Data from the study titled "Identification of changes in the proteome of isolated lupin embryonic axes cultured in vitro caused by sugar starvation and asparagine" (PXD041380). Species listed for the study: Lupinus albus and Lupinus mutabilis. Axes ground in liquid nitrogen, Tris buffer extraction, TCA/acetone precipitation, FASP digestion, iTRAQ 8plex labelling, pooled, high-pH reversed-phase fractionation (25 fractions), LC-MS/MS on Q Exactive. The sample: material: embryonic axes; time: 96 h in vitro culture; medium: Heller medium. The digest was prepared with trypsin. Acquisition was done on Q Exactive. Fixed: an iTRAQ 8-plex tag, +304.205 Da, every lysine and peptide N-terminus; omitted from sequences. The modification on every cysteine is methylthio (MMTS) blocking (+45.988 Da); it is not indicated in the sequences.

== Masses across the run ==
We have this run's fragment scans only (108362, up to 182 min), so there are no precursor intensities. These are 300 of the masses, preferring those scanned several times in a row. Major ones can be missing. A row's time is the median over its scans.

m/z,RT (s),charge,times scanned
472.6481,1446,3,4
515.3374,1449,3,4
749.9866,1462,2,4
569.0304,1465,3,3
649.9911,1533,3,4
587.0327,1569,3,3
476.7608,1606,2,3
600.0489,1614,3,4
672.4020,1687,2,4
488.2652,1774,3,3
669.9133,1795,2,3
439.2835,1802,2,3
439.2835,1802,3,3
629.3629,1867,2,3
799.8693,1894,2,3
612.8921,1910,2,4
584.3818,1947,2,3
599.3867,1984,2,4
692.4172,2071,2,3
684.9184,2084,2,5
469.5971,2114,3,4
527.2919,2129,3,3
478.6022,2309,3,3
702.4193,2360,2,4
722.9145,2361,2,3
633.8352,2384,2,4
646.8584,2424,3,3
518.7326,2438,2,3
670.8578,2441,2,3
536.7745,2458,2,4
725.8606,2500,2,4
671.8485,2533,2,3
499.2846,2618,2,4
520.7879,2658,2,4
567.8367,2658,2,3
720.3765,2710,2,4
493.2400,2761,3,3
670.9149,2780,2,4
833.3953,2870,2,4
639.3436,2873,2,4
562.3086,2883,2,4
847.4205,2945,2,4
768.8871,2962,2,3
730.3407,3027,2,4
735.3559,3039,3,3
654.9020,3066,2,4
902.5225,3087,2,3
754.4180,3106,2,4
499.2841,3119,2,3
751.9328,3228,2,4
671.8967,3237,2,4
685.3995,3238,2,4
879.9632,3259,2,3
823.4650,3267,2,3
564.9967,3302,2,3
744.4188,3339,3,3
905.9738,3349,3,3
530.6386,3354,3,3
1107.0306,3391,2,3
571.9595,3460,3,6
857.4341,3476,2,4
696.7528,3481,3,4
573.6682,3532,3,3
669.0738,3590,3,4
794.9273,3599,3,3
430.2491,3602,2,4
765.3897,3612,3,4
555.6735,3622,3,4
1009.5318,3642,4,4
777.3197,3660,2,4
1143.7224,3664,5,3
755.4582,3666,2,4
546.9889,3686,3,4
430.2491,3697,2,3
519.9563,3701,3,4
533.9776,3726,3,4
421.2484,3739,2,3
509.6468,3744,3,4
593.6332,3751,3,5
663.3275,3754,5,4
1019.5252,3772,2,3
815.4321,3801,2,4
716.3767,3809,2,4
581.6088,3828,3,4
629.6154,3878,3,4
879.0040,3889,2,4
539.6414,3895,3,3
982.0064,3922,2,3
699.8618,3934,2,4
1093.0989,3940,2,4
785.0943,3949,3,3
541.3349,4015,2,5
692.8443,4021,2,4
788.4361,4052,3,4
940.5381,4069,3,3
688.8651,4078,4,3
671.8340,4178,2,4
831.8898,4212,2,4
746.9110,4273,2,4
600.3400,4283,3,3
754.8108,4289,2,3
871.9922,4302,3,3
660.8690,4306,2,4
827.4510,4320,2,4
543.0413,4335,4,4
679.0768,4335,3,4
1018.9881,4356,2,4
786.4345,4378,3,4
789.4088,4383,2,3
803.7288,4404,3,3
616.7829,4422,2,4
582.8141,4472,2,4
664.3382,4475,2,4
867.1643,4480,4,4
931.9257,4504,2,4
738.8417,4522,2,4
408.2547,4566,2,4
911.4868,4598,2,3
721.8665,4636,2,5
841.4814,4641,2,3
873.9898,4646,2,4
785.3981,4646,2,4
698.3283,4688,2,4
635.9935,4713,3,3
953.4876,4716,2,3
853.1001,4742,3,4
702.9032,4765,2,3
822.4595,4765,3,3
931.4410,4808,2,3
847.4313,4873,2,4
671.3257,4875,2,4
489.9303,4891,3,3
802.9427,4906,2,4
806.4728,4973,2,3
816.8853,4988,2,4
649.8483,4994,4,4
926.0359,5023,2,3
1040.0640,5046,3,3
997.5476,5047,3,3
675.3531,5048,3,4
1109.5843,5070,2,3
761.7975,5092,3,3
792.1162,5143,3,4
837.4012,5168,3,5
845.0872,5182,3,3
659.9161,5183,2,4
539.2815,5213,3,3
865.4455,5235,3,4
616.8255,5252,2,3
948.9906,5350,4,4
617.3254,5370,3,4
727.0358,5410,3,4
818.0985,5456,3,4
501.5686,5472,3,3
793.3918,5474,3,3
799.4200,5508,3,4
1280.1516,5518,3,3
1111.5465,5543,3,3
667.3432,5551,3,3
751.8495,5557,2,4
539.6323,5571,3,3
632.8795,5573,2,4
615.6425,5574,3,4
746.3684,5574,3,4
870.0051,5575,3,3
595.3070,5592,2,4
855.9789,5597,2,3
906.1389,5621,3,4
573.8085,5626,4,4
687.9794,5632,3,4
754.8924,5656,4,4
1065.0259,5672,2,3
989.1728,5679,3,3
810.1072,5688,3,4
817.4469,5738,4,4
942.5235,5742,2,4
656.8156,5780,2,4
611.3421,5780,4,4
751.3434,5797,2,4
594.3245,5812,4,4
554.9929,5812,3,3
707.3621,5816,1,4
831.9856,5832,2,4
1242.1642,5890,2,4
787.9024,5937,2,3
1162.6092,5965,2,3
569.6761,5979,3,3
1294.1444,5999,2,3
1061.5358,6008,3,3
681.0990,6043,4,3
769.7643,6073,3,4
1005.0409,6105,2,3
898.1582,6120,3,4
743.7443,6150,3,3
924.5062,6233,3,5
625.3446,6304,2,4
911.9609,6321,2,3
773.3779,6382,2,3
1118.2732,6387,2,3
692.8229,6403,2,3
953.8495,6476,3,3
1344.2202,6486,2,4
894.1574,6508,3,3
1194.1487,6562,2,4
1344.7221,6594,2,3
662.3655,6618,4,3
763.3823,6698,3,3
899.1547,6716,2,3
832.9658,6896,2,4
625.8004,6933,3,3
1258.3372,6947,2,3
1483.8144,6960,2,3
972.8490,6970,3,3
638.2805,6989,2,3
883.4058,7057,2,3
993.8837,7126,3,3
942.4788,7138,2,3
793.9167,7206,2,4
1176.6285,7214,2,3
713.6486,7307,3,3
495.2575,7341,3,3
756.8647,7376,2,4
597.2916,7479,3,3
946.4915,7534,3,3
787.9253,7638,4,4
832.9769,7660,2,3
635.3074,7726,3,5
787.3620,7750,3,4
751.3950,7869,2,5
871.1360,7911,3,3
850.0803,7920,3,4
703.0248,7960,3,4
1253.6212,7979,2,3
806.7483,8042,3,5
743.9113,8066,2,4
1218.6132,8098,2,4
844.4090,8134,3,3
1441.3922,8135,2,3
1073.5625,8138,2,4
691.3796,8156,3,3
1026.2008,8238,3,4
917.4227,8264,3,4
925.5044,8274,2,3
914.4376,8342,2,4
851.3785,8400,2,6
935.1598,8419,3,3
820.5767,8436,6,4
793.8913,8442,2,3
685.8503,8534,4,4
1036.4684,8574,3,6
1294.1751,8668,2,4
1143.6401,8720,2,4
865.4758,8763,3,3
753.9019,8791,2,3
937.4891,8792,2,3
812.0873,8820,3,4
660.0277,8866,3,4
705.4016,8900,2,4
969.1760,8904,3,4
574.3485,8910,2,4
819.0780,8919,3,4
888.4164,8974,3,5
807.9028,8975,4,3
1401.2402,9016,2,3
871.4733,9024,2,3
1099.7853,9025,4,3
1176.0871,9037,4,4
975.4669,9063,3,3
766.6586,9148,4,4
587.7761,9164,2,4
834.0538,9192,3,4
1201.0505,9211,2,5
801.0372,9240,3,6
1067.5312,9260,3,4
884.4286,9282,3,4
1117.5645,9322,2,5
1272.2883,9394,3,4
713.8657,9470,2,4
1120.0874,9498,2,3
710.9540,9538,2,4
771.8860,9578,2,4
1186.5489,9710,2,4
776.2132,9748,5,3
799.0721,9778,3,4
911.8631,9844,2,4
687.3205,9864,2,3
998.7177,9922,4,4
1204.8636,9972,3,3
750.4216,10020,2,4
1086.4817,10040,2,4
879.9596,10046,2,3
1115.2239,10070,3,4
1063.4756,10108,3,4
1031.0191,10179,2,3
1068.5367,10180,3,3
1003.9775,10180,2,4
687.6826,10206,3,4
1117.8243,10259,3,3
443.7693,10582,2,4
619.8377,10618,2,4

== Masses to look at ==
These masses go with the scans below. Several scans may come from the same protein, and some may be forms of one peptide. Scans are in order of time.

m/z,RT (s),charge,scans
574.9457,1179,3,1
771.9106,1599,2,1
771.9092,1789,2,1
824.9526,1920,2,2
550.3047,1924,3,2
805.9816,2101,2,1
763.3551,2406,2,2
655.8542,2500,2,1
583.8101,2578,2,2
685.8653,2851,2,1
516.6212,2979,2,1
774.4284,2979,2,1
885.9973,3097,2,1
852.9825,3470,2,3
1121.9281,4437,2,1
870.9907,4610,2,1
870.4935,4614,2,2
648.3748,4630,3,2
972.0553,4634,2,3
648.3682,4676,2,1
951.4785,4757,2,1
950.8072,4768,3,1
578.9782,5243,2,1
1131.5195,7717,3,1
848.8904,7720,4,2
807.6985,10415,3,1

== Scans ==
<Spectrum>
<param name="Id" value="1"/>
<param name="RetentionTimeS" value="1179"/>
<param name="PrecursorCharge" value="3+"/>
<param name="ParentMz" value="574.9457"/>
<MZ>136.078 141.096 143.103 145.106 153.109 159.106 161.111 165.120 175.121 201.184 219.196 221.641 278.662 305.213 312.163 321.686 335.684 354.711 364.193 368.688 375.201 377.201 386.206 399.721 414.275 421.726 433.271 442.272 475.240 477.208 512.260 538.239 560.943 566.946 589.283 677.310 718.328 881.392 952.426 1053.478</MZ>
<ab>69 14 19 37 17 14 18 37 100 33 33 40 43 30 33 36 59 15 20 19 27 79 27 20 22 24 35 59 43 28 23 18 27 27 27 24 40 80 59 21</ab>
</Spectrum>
Peptide: HNNTAYENYHR
Match confidence: 99%
Identified fragments:
Y immonium	136.078
y1	175.121
b1 2+	221.641
b2 2+	278.662
intact tag	305.213
b3 2+	335.684
b4-H2O 2+	377.201
b4 2+	386.206
a1	414.275
b5 2+	421.726
b1	442.272
y3	475.240
y4	589.283
y5	718.328
y6	881.392
y7	952.426
y8	1053.478

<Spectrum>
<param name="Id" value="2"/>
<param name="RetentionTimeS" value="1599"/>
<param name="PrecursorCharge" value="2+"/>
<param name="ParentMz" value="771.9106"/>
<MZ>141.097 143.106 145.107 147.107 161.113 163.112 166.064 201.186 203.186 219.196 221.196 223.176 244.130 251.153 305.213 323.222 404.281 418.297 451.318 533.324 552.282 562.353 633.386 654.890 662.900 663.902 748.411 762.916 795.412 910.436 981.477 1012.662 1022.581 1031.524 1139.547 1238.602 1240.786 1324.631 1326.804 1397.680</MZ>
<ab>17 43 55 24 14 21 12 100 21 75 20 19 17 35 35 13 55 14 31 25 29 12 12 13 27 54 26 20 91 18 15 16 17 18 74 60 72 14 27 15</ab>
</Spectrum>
Peptide: VSAAN[Deamidated]SRPPNPQ
Match confidence: 99%
Identified fragments:
y2	244.130
intact tag	305.213
b1	404.281
y5	552.282
b3	562.353
b4	633.386
b5	748.411
p-H2O 2+	762.916
y7	795.412
y8	910.436
y9	981.477
y11	1139.547

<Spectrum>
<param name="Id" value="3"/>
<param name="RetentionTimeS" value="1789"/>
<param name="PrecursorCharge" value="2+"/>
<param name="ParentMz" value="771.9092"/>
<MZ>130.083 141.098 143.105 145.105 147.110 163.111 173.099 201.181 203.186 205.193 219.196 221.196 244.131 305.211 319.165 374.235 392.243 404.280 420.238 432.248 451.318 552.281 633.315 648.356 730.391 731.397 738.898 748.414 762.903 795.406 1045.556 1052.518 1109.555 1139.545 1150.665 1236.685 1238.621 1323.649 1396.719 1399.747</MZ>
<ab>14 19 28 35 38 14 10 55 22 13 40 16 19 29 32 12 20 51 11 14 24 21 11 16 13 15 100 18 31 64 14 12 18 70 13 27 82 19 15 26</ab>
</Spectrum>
Peptide: VSAAN[Deamidated]SRPPNPQ
Match confidence: 40%
Identified fragments:
y2	244.131
intact tag	305.211
b1	404.280
y5	552.281
b5-H2O	730.391
b5-NH3	731.397
b5	748.414
p-H2O 2+	762.903
y7	795.406
y10	1052.518
y11	1139.545

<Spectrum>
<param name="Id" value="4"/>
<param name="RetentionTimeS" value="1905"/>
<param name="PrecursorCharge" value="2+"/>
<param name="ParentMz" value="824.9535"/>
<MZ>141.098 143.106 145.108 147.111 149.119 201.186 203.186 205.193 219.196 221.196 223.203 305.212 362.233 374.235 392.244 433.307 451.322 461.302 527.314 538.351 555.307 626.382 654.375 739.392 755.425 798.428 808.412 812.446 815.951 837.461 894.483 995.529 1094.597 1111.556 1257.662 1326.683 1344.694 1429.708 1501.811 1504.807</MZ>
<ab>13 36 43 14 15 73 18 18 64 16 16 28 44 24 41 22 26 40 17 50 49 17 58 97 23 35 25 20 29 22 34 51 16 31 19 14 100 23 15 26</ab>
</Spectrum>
Peptide: SYVTGPSDSK
Match confidence: 99%
Identified fragments:
intact tag	305.212
b1	392.244
y1-H2O	433.307
y1	451.322
a2	527.314
y2	538.351
b2	555.307
a3	626.382
b3	654.375
b4	755.425
b5	812.446
p-H2O 2+	815.951
y5	837.461
y6	894.483
y7	995.529
y8	1094.597
b8	1111.556
y9	1257.662

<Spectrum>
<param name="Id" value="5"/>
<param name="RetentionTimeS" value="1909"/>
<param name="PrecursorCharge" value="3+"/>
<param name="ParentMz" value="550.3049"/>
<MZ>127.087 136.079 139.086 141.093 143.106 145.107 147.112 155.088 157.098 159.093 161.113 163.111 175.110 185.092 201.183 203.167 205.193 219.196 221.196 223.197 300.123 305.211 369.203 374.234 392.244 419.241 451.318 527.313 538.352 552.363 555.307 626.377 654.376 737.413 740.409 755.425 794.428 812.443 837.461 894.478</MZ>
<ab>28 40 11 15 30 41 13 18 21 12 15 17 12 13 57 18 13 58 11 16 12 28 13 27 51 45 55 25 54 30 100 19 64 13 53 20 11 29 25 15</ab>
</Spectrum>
Same neutral mass as scan 4, in a different charge state and at about the same time. The peaks in common include that scan's b2, b3, b4, b5, y1, y2, y5 and y6.
Peptide: SYVTGPSDSK
Match confidence: 99%
Identified fragments:
internal-PS-CO	157.098
internal-PS	185.092
intact tag	305.211
b1	392.244
y1	451.318
a2	527.313
y2	538.352
b2	555.307
a3	626.377
b3	654.376
b4-H2O	737.413
y4	740.409
b4	755.425
b5-H2O	794.428
b5	812.443
y5	837.461
y6	894.478

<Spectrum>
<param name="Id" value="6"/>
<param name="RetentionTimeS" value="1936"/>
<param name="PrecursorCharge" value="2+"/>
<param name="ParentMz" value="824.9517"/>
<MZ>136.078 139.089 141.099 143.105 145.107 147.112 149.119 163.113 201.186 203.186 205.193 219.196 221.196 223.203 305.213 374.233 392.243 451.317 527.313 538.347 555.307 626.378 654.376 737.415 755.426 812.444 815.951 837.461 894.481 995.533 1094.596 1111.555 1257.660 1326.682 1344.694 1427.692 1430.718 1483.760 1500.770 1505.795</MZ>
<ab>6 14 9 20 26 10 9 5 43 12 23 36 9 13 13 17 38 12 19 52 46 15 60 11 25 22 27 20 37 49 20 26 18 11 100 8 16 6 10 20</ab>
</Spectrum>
The same precursor as scan 4. Shared peaks include that scan's b8, y1, y2, y5, y6, y7, y8 and y9.
Peptide: SYVTGPSDSK
Match confidence: 99%
Identified fragments:
intact tag	305.213
b1	392.243
y1	451.317
a2	527.313
y2	538.347
b2	555.307
a3	626.378
b3	654.376
b4-H2O	737.415
b4	755.426
b5	812.444
p-H2O 2+	815.951
y5	837.461
y6	894.481
y7	995.533
y8	1094.596
b8	1111.555
y9	1257.660

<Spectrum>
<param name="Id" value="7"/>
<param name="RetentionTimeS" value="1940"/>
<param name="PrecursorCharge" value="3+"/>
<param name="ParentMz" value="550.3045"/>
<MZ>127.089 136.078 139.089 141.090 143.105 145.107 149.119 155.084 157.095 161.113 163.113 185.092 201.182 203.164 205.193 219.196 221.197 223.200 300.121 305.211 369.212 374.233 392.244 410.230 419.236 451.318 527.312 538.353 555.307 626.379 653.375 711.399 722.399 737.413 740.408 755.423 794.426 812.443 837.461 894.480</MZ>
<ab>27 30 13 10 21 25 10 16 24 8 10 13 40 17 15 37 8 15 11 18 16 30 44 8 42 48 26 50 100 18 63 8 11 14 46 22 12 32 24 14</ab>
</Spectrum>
The same neutral mass as scan 4, in a different charge state. Shared peaks include that scan's b1, b2, b4, b5, y1, y2, y5 and y6.
Peptide: SYVTGPSDSK
Match confidence: 99%
Identified fragments:
internal-PS-CO	157.095
internal-PS	185.092
intact tag	305.211
b1	392.244
y5-H2O 2+	410.230
y5 2+	419.236
y1	451.318
a2	527.312
y2	538.353
b2	555.307
a3	626.379
y3	653.375
y4-H2O	722.399
b4-H2O	737.413
y4	740.408
b4	755.423
b5-H2O	794.426
b5	812.443
y5	837.461
y6	894.480

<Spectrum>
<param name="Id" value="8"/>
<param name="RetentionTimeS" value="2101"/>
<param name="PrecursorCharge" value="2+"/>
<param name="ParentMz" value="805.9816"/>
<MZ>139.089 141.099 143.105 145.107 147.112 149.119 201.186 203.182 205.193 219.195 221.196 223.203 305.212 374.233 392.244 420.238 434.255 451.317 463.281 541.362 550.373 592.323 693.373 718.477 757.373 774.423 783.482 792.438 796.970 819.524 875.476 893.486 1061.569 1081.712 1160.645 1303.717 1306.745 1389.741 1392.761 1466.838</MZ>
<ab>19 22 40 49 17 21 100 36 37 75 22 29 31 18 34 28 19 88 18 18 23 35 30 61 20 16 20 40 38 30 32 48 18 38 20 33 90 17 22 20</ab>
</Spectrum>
Peptide: SAETVTPAVK
Match confidence: 99%
Identified fragments:
intact tag	305.212
b1	392.244
y1	451.317
b2	463.281
b3	592.323
b4	693.373
y4	718.477
b5-H2O	774.423
b5	792.438
p-H2O 2+	796.970
y5	819.524
b6-H2O	875.476
b6	893.486
b8	1061.569
b9	1160.645

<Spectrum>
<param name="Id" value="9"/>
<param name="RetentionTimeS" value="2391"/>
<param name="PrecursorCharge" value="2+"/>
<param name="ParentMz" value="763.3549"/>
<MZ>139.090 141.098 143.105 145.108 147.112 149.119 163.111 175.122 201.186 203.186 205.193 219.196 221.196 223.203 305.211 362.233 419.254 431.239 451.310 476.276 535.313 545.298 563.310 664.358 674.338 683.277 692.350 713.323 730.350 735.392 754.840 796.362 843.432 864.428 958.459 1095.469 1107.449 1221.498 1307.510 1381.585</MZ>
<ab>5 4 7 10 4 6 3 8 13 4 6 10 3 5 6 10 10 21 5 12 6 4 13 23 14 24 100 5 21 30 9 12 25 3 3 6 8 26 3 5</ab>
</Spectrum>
Peptide: NCDIPSDQQR
Match confidence: 99%
Identified fragments:
y1	175.122
intact tag	305.211
b1	419.254
y3	431.239
b3	683.277
y6-NH3	713.323
y6	730.350
p-NH3 2+	754.840
b4	796.362
y7	843.432
y8	958.459
b7	1095.469
y9	1107.449

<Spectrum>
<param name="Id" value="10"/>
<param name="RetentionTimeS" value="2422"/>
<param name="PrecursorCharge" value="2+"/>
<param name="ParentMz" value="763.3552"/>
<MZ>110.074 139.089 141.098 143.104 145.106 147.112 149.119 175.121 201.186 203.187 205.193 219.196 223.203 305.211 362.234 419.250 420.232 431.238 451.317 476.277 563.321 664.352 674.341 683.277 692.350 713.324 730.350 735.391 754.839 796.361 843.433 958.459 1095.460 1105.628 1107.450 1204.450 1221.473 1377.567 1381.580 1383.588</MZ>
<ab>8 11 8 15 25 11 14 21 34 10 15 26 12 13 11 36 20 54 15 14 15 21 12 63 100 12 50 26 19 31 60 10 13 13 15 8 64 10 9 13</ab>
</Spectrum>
Same precursor as scan 9. Shared peaks include that scan's b4, b7, y1, y3, y6, y7, y8 and y9.
Peptide: NCDIPSDQQR
Match confidence: 99%
Identified fragments:
y1	175.121
intact tag	305.211
b1	419.250
y3	431.238
b3	683.277
y6-NH3	713.324
y6	730.350
p-NH3 2+	754.839
b4	796.361
y7	843.433
y8	958.459
b7	1095.460
y9	1107.450

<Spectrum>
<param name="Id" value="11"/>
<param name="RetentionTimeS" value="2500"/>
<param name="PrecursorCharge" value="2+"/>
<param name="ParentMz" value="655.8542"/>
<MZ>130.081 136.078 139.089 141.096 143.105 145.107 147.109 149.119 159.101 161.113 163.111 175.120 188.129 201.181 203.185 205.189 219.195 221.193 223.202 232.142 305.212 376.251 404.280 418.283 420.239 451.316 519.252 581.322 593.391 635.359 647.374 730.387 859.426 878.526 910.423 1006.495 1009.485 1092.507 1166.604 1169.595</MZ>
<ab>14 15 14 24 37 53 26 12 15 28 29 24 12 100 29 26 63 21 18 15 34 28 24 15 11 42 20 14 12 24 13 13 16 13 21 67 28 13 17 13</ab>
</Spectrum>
Peptide: FEIQQEGR
Match confidence: 90%
Identified fragments:
y1	175.120
y2	232.142
intact tag	305.212
b2	581.322
y6	730.387
y7	859.426

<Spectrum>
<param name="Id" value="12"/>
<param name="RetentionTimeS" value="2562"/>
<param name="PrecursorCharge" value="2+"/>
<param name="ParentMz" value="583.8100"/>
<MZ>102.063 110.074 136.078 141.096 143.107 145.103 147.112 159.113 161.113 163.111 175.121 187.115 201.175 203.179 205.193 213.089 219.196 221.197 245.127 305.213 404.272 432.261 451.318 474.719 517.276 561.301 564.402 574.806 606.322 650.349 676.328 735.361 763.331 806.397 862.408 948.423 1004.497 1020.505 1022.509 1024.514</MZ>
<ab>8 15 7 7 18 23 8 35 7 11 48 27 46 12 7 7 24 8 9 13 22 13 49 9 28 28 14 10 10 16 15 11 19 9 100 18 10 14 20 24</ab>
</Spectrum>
Peptide: WDEAVSR
Match confidence: 99%
Identified fragments:
y1	175.121
y2-NH3	245.127
intact tag	305.213
y4	432.261
y5	561.301
p-H2O 2+	574.806
b2	606.322
y6	676.328
b3	735.361
b4	806.397

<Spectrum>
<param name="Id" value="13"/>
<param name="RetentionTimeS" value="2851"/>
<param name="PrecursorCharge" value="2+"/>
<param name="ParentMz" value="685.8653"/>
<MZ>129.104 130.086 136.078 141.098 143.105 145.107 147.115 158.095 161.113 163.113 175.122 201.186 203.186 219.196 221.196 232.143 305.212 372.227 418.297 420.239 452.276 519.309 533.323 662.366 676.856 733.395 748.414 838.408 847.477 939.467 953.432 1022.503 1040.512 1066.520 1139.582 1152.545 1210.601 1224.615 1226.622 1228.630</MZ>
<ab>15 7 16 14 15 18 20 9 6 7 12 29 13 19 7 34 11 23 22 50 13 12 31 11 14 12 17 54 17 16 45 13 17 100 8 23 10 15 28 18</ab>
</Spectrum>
Peptide: LDTNVYEGR
Match confidence: 99%
Identified fragments:
Y immonium	136.078
y1-NH3	158.095
y1	175.122
y2	232.143
intact tag	305.212
b1	418.297
b2	533.323
p-H2O 2+	676.856
b4	748.414
y7	838.408
b5	847.477
y8	953.432
b7	1139.582

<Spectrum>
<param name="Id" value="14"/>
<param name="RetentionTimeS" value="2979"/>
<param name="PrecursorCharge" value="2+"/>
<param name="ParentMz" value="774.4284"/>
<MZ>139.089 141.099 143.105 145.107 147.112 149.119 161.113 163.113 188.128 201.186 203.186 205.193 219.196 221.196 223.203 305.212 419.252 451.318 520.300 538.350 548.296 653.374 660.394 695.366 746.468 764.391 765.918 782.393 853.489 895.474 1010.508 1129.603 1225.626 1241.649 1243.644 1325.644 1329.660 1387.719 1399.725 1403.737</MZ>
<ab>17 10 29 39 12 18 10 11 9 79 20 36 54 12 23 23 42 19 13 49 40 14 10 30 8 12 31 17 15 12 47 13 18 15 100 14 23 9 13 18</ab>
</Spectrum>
Peptide: NEFSLDSK
Match confidence: 99%
Identified fragments:
intact tag	305.212
b1	419.252
y1	451.318
a2	520.300
y2	538.350
b2	548.296
y3	653.374
b3	695.366
b4-H2O	764.391
p-NH3 2+	765.918
b4	782.393
y5	853.489
b5	895.474
b6	1010.508
y7	1129.603

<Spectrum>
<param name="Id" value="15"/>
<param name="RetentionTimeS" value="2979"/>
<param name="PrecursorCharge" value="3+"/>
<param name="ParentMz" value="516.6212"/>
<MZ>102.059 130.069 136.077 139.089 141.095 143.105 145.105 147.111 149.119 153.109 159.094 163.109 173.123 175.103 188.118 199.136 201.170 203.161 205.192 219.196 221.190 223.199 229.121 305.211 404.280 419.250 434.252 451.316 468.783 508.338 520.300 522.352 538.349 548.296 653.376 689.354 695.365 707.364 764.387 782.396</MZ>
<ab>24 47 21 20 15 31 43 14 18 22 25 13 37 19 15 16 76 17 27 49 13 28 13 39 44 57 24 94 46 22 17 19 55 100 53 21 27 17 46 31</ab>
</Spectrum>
The same neutral mass as scan 14, in a different charge state and at about the same time. Shared peaks include scan 14's b1, b2, b3, b4, y1, y2 and y3.
Peptide: NEFSLDSK
Match confidence: 99%
Identified fragments:
intact tag	305.211
b1	419.250
y1	451.316
a2	520.300
y2	538.349
b2	548.296
y3	653.376
b3	695.365
b4-H2O	764.387
b4	782.396

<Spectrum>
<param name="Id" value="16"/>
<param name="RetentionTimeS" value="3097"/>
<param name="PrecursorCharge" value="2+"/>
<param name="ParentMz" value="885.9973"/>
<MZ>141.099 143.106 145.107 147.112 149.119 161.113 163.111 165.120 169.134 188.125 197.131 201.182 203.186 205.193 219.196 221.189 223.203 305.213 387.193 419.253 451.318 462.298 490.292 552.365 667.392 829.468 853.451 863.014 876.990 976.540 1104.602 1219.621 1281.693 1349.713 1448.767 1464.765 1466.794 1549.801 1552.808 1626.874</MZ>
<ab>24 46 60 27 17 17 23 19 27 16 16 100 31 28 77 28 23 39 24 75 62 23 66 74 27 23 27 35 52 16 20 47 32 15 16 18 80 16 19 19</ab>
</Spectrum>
Peptide: NAPLEFQN[Deamidated]TK
Match confidence: 99%
Identified fragments:
intact tag	305.213
b1	419.253
y1	451.318
a2	462.298
b2	490.292
y2	552.365
y3	667.392
b5	829.468
p-H2O 2+	876.990
b6	976.540
b7	1104.602
b8	1219.621
y8	1281.693

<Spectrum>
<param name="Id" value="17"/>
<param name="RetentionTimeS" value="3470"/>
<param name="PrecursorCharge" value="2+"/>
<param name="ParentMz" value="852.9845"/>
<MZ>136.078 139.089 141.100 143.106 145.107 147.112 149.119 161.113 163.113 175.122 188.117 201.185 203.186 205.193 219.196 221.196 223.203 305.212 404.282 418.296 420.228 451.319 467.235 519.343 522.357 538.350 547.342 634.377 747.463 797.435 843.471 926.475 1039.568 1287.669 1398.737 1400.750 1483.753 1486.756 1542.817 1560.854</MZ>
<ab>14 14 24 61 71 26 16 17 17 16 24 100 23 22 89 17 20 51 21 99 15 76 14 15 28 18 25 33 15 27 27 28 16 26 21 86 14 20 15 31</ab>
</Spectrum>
Peptide: LTYDEIQSK
Match confidence: 99%
Identified fragments:
Y immonium	136.078
intact tag	305.212
b1	418.296
y1	451.319
b2	519.343
y2	538.350
b4	797.435
b5	926.475
b6	1039.568
y8	1287.669

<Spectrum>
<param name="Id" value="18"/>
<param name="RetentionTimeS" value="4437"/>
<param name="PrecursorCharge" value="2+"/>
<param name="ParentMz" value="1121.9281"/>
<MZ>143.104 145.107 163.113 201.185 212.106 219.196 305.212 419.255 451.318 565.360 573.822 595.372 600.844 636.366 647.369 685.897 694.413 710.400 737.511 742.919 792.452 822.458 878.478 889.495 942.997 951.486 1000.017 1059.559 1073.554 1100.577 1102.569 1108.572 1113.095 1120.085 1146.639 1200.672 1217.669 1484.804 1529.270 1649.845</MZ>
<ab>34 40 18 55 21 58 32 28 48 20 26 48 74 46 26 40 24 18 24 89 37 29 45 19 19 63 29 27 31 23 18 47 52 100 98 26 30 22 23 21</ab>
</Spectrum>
Peptide: no peptide assigned

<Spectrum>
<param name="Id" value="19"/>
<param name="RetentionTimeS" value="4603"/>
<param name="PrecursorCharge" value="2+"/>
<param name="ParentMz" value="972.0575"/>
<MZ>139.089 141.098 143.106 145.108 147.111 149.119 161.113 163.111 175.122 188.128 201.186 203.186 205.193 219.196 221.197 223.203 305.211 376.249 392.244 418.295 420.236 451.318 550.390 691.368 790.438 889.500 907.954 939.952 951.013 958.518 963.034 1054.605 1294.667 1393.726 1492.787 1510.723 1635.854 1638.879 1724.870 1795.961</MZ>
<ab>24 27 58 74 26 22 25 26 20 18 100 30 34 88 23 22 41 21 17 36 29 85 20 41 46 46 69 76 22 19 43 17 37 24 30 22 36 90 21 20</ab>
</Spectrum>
Peptide: SGNQVVFEEVVK
Match confidence: 99%
Identified fragments:
intact tag	305.211
b1	392.244
y1	451.318
y2	550.390
b4	691.368
b5	790.438
b6	889.500
p-H2O 2+	963.034
y6	1054.605
b9	1294.667
b10	1393.726
b11	1492.787

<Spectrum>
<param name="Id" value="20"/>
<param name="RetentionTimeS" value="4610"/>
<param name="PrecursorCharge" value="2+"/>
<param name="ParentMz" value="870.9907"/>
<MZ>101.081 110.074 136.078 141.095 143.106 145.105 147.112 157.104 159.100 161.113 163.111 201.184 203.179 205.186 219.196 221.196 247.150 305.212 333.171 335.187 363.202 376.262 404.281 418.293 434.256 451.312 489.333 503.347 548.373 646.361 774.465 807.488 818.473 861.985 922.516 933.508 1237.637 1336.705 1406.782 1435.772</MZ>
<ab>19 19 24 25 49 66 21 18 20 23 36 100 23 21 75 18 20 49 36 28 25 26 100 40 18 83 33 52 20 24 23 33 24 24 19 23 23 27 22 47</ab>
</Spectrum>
Peptide: VVWENDELK as its M+1 isotope
Match confidence: 80%
Alternative assignments: VVWEDNELK as its M+1 isotope [20%]
Identified fragments (top candidate):
intact tag	305.212
b1	404.281
b2	503.347
b4	818.473
p-NH3 2+	861.985
y5	922.516
y7	1237.637
y8	1336.705

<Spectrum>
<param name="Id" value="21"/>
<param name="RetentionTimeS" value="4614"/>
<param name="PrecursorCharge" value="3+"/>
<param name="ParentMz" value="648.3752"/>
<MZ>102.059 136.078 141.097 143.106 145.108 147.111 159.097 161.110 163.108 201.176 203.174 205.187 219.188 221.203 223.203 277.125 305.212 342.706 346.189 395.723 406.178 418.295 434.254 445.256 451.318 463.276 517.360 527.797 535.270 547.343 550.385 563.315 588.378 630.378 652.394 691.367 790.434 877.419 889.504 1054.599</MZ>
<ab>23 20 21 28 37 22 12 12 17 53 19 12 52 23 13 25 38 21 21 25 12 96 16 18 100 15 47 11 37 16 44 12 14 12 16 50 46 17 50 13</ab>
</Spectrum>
The same neutral mass as scan 19, in a different charge state and at about the same time. The peaks in common include scan 19's b4, b5, b6, y1, y2 and y6.
Peptide: SGNQVVFEEVVK
Match confidence: 99%
Identified fragments:
intact tag	305.212
y1	451.318
y2	550.385
b4	691.367
b5	790.434
b6	889.504
y6	1054.599

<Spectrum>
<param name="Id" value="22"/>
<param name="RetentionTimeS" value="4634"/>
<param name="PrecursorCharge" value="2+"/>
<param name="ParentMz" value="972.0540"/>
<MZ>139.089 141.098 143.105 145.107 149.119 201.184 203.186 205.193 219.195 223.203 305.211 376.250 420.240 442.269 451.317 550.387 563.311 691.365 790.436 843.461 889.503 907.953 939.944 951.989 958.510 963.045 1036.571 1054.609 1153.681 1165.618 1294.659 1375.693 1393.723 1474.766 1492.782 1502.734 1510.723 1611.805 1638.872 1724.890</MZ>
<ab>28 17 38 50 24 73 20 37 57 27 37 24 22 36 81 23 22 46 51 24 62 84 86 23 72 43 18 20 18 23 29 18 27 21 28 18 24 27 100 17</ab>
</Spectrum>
The same precursor as scan 19. The peaks in common include scan 19's b5, b6, b9, b10, b11, y1, y2 and y6.
Peptide: SGNQVVFEEVVK
Match confidence: 99%
Identified fragments:
intact tag	305.211
y1	451.317
y2	550.387
b3	563.311
b4	691.365
b5	790.436
b6	889.503
p-H2O 2+	963.045
b7	1036.571
y6	1054.609
y7	1153.681
b8	1165.618
b9	1294.659
b10	1393.723
b11	1492.782

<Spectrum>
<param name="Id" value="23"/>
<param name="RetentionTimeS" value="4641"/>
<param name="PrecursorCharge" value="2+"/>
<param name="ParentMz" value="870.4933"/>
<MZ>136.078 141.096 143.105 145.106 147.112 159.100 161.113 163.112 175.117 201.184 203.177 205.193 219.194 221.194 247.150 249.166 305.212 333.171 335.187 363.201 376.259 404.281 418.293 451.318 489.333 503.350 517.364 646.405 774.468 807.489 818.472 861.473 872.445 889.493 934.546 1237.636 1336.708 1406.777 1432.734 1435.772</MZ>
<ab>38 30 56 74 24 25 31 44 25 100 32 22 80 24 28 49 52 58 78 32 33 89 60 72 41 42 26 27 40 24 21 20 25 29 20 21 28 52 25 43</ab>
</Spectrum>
Peptide: VVWENDELK
Match confidence: 98%
Identified fragments:
intact tag	305.212
b1	404.281
y1	451.318
b2	503.350
b4	818.472
y7	1237.636
y8	1336.708

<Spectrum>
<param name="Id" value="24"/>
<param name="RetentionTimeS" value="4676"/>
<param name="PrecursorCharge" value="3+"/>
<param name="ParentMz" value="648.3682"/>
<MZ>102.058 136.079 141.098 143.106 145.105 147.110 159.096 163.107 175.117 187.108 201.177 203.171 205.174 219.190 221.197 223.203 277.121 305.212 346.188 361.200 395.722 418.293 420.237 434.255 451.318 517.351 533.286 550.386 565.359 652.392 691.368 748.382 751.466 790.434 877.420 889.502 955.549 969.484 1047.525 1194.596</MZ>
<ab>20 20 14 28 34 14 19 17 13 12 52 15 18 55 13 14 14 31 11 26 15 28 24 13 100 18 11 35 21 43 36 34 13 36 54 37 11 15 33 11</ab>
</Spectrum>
The same neutral mass as scan 22, in a different charge state. The peaks in common include scan 22's b4, b5, b6, y1 and y2.
Peptide: SGNQVVFEEVVK
Match confidence: 90%
Identified fragments:
intact tag	305.212
y1	451.318
y2	550.386
b4	691.368
b5	790.434
b6	889.502

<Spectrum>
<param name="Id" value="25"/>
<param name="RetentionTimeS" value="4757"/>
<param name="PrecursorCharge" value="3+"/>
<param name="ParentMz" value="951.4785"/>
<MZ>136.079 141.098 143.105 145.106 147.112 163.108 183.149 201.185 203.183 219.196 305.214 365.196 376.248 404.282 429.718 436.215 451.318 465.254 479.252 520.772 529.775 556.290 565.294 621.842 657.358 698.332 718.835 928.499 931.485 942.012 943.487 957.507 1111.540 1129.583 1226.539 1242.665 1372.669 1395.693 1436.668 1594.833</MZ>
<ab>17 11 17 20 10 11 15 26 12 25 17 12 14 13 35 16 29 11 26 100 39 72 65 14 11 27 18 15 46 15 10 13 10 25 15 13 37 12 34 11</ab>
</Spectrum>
Peptide: AHTDEVTAIATPIDNSDM[Oxidation]IVSSSR as its M+2 isotope
Match confidence: 90%
Identified fragments:
intact tag	305.214
b4 2+	365.196
b1	376.248
b5 2+	429.718
y4	436.215
b6 2+	479.252
b7-H2O 2+	520.772
b7 2+	529.775
b8-H2O 2+	556.290
b8 2+	565.294
b9 2+	621.842
b10 2+	657.358
y13 2+	718.835
b6	957.507
b8	1129.583
y11	1226.539
b9	1242.665
y13-CH4SO	1372.669
y13	1436.668

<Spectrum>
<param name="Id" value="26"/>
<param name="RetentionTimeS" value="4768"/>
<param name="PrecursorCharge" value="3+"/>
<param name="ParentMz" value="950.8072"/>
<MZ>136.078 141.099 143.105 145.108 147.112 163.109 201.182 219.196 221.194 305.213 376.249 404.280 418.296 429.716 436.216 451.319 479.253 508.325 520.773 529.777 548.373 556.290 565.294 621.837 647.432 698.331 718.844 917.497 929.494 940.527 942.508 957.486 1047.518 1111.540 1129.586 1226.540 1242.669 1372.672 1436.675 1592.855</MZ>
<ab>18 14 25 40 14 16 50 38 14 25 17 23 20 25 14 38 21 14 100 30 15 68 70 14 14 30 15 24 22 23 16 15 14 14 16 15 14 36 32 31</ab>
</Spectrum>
Peptide: AHTDEVTAIATPIDNSDM[Oxidation]IVSSSR
Match confidence: 90%
Identified fragments:
intact tag	305.213
b1	376.249
b5 2+	429.716
y4	436.216
b6 2+	479.253
b7-H2O 2+	520.773
b7 2+	529.777
b8-H2O 2+	556.290
b8 2+	565.294
b9 2+	621.837
y13 2+	718.844
b6	957.486
y10-CH4SO	1047.518
b8	1129.586
y11	1226.540
b9	1242.669
y13-CH4SO	1372.672
y13	1436.675

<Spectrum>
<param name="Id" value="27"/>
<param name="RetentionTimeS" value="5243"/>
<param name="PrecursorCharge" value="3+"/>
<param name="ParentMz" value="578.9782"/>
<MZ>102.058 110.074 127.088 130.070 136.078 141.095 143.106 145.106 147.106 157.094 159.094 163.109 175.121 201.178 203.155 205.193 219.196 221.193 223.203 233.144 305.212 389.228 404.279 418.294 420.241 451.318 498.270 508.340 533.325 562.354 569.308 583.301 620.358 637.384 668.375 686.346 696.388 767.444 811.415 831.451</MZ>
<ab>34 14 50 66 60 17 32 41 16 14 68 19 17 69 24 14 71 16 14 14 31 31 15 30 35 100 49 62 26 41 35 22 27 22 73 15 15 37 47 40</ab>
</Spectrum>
Peptide: DYLDWTEGK
Match confidence: 95%
Identified fragments:
Y immonium	136.078
W immonium	159.094
intact tag	305.212
b1	420.241
y1	451.318
y2	508.340
b2	583.301
y3-NH3	620.358
y3	637.384
b3	696.388
b4	811.415

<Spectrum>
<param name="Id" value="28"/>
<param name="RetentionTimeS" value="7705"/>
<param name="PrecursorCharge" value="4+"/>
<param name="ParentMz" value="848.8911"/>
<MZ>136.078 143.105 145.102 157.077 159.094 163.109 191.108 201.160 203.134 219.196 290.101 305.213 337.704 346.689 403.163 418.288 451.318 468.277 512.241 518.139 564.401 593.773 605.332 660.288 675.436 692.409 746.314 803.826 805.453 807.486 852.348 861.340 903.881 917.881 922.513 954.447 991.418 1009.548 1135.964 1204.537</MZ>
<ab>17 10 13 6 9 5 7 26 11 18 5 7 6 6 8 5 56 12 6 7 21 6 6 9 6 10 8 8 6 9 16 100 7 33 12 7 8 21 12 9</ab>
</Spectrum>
Peptide: YHSLCSYN[Deamidated]GDDDLFSSDLSDDQLK
Match confidence: 98%
Identified fragments:
Y immonium	136.078
intact tag	305.213
b3 2+	346.689
y1	451.318
b1	468.277
b6-H2O 2+	512.241
y2	564.401
b7-H2O 2+	593.773
b2	605.332
b8 2+	660.288
y3-NH3	675.436
b10 2+	746.314
b11 2+	803.826
b4	805.453
y4	807.486
b12 2+	861.340
b13 2+	917.881
y5	922.513
b5	954.447
b14 2+	991.418
y6	1009.548
b17 2+	1135.964
b7	1204.537

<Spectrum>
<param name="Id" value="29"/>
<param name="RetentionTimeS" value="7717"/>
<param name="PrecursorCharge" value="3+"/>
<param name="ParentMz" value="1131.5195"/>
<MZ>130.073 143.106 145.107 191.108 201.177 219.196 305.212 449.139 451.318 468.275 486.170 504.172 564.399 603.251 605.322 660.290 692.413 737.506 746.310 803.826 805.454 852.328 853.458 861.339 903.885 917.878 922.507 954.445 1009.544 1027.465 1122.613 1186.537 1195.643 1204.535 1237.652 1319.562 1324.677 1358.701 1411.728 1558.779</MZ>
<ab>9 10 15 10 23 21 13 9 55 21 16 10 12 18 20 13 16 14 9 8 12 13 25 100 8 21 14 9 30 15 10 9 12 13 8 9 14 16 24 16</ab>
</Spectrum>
The same neutral mass as scan 28, at another charge and at about the same time. Shared peaks include scan 28's b10 2+, b11 2+, b12 2+, b13 2+, y1, y2, y5 and y6.
Peptide: YHSLCSYN[Deamidated]GDDDLFSSDLSDDQLK
Match confidence: 99%
Identified fragments:
intact tag	305.212
y1	451.318
b1	468.275
y2	564.399
b8 2+	660.290
b10 2+	746.310
b11 2+	803.826
b4	805.454
b12-H2O 2+	852.328
b12 2+	861.339
b13 2+	917.878
y5	922.507
b5	954.445
y6	1009.544
y7	1122.613
b7-H2O	1186.537
b7	1204.535
y8	1237.652
b8	1319.562
y9	1324.677
y10	1411.728
y11	1558.779

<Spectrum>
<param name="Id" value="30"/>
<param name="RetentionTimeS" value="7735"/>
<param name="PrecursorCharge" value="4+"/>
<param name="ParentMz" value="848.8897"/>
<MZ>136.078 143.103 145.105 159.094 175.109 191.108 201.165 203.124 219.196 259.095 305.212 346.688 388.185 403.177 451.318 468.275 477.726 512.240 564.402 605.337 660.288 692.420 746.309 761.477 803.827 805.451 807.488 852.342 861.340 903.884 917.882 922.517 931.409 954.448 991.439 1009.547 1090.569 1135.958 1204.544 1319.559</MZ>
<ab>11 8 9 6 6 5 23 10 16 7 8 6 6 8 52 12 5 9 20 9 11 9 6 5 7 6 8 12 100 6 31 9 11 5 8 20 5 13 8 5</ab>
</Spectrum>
Same precursor as scan 28. Shared peaks include scan 28's b12 2+, b13 2+, b17 2+, y1, y2, y4, y5 and y6.
Peptide: YHSLCSYN[Deamidated]GDDDLFSSDLSDDQLK
Match confidence: 98%
Identified fragments:
Y immonium	136.078
intact tag	305.212
b3 2+	346.688
y1	451.318
b1	468.275
b5 2+	477.726
b6-H2O 2+	512.240
y2	564.402
b2	605.337
b8 2+	660.288
b10 2+	746.309
b11 2+	803.827
b4	805.451
y4	807.488
b12-H2O 2+	852.342
b12 2+	861.340
b13 2+	917.882
y5	922.517
b5	954.448
y6	1009.547
b17 2+	1135.958
b7	1204.544
b8	1319.559

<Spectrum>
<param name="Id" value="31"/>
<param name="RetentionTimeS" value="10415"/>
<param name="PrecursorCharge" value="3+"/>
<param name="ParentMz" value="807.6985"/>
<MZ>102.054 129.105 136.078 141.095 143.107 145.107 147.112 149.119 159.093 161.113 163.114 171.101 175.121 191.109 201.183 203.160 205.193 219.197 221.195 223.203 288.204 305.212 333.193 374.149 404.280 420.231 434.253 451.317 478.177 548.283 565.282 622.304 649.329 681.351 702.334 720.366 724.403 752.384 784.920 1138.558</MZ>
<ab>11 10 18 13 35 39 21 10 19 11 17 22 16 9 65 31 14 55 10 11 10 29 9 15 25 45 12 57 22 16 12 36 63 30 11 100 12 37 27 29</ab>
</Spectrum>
Peptide: no peptide assigned

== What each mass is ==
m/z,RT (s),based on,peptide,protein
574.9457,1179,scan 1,HNNTAYENYHR,pyruvate decarboxylase (A0A6A4RB22)
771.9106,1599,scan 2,VSAAN[Deamidated]SRPPNPQ,pyruvate decarboxylase (A0A6A4RB22)
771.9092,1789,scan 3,VSAAN[Deamidated]SRPPNPQ (only a guess),"pyruvate decarboxylase (A0A6A4RB22), if the peptide is right"
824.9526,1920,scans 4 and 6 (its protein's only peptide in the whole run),SYVTGPSDSK,Putative alpha/Beta hydrolase (A0A6A4P7W8) (rests on one peptide)
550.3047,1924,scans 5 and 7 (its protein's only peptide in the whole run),SYVTGPSDSK,Putative alpha/Beta hydrolase (A0A6A4P7W8) (rests on one peptide)
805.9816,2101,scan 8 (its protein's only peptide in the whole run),SAETVTPAVK,Putative Agenet-like domain-containing protein (A0A6A5LHB8) (rests on one peptide)
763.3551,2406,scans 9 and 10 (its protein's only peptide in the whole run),NCDIPSDQQR,Putative ubiquilin (A0A6A5MX17) (rests on one peptide)
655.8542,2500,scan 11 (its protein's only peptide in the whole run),FEIQQEGR,Protein kinase domain-containing protein (A0AAV1Y4N1) (rests on one peptide)
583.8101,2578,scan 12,WDEAVSR,dihydropyrimidinase (A0AAV1X2L2)
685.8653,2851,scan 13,LDTNVYEGR,dihydropyrimidinase (A0AAV1X2L2)
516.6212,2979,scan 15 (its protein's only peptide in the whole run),NEFSLDSK,"Putative small GTPase superfamily, P-loop containing nucleoside triphosphate hydrolase (A0A6A4PMY5) (rests on one peptide)"
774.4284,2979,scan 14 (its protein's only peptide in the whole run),NEFSLDSK,"Putative small GTPase superfamily, P-loop containing nucleoside triphosphate hydrolase (A0A6A4PMY5) (rests on one peptide)"
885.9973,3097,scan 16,NAPLEFQN[Deamidated]TK,33 kDa subunit of oxygen evolving system of photosystem II (A0A6A4QGI7)
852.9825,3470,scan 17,LTYDEIQSK,33 kDa subunit of oxygen evolving system of photosystem II (A0A6A4QGI7)
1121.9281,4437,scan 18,unassigned,-
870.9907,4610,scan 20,VVWENDELK as its M+1 isotope (uncertain),"dihydropyrimidinase (A0AAV1X2L2), if the peptide is right"
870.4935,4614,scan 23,VVWENDELK,dihydropyrimidinase (A0AAV1X2L2)
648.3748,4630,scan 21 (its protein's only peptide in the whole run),SGNQVVFEEVVK,Putative SGNH hydrolase-type esterase domain-containing protein (A0A6A4Q167) (rests on one peptide)
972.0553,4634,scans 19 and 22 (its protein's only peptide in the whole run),SGNQVVFEEVVK,Putative SGNH hydrolase-type esterase domain-containing protein (A0A6A4Q167) (rests on one peptide)
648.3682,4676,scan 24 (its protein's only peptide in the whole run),SGNQVVFEEVVK,Putative SGNH hydrolase-type esterase domain-containing protein (A0A6A4Q167) (rests on one peptide)
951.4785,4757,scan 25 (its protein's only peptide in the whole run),AHTDEVTAIATPIDNSDM[Oxidation]IVSSSR as its M+2 isotope,Putative transcription factor WD40-like family (A0A6A5LI96) (rests on one peptide)
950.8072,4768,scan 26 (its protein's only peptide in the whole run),AHTDEVTAIATPIDNSDM[Oxidation]IVSSSR,Putative transcription factor WD40-like family (A0A6A5LI96) (rests on one peptide)
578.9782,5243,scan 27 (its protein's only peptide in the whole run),DYLDWTEGK,Putative 1-acylglycerophosphocholine O-acyltransferase (A0A6A5MD10) (rests on one peptide)
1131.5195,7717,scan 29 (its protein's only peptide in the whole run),YHSLCSYN[Deamidated]GDDDLFSSDLSDDQLK,Putative alpha/Beta hydrolase (A0A6A4Q713) (rests on one peptide)
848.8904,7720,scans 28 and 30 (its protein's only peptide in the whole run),YHSLCSYN[Deamidated]GDDDLFSSDLSDDQLK,Putative alpha/Beta hydrolase (A0A6A4Q713) (rests on one peptide)
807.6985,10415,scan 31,unassigned,-

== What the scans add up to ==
- Scans 1 and 2: 2 peptides of pyruvate decarboxylase (Lalb_Chr01g0023181, A0A6A4RB22, Lupinus albus). These scans cover residues 376-386 and 590-601 of its 601 residues. Scan 3 may belong here too.
- Scans 12, 13 and 23: 3 peptides of dihydropyrimidinase (LLUT_LOCUS16895, A0AAV1X2L2, Lupinus luteus). These scans cover residues 168-174, 452-460 and 475-483 of its 526 residues. Scan 20 may belong here too.
- Scans 16 and 17: 2 peptides of 33 kDa subunit of oxygen evolving system of photosystem II (Lalb_Chr05g0213071, A0A6A4QGI7, Lupinus albus). These scans cover residues 92-100 and 153-162 of its 332 residues.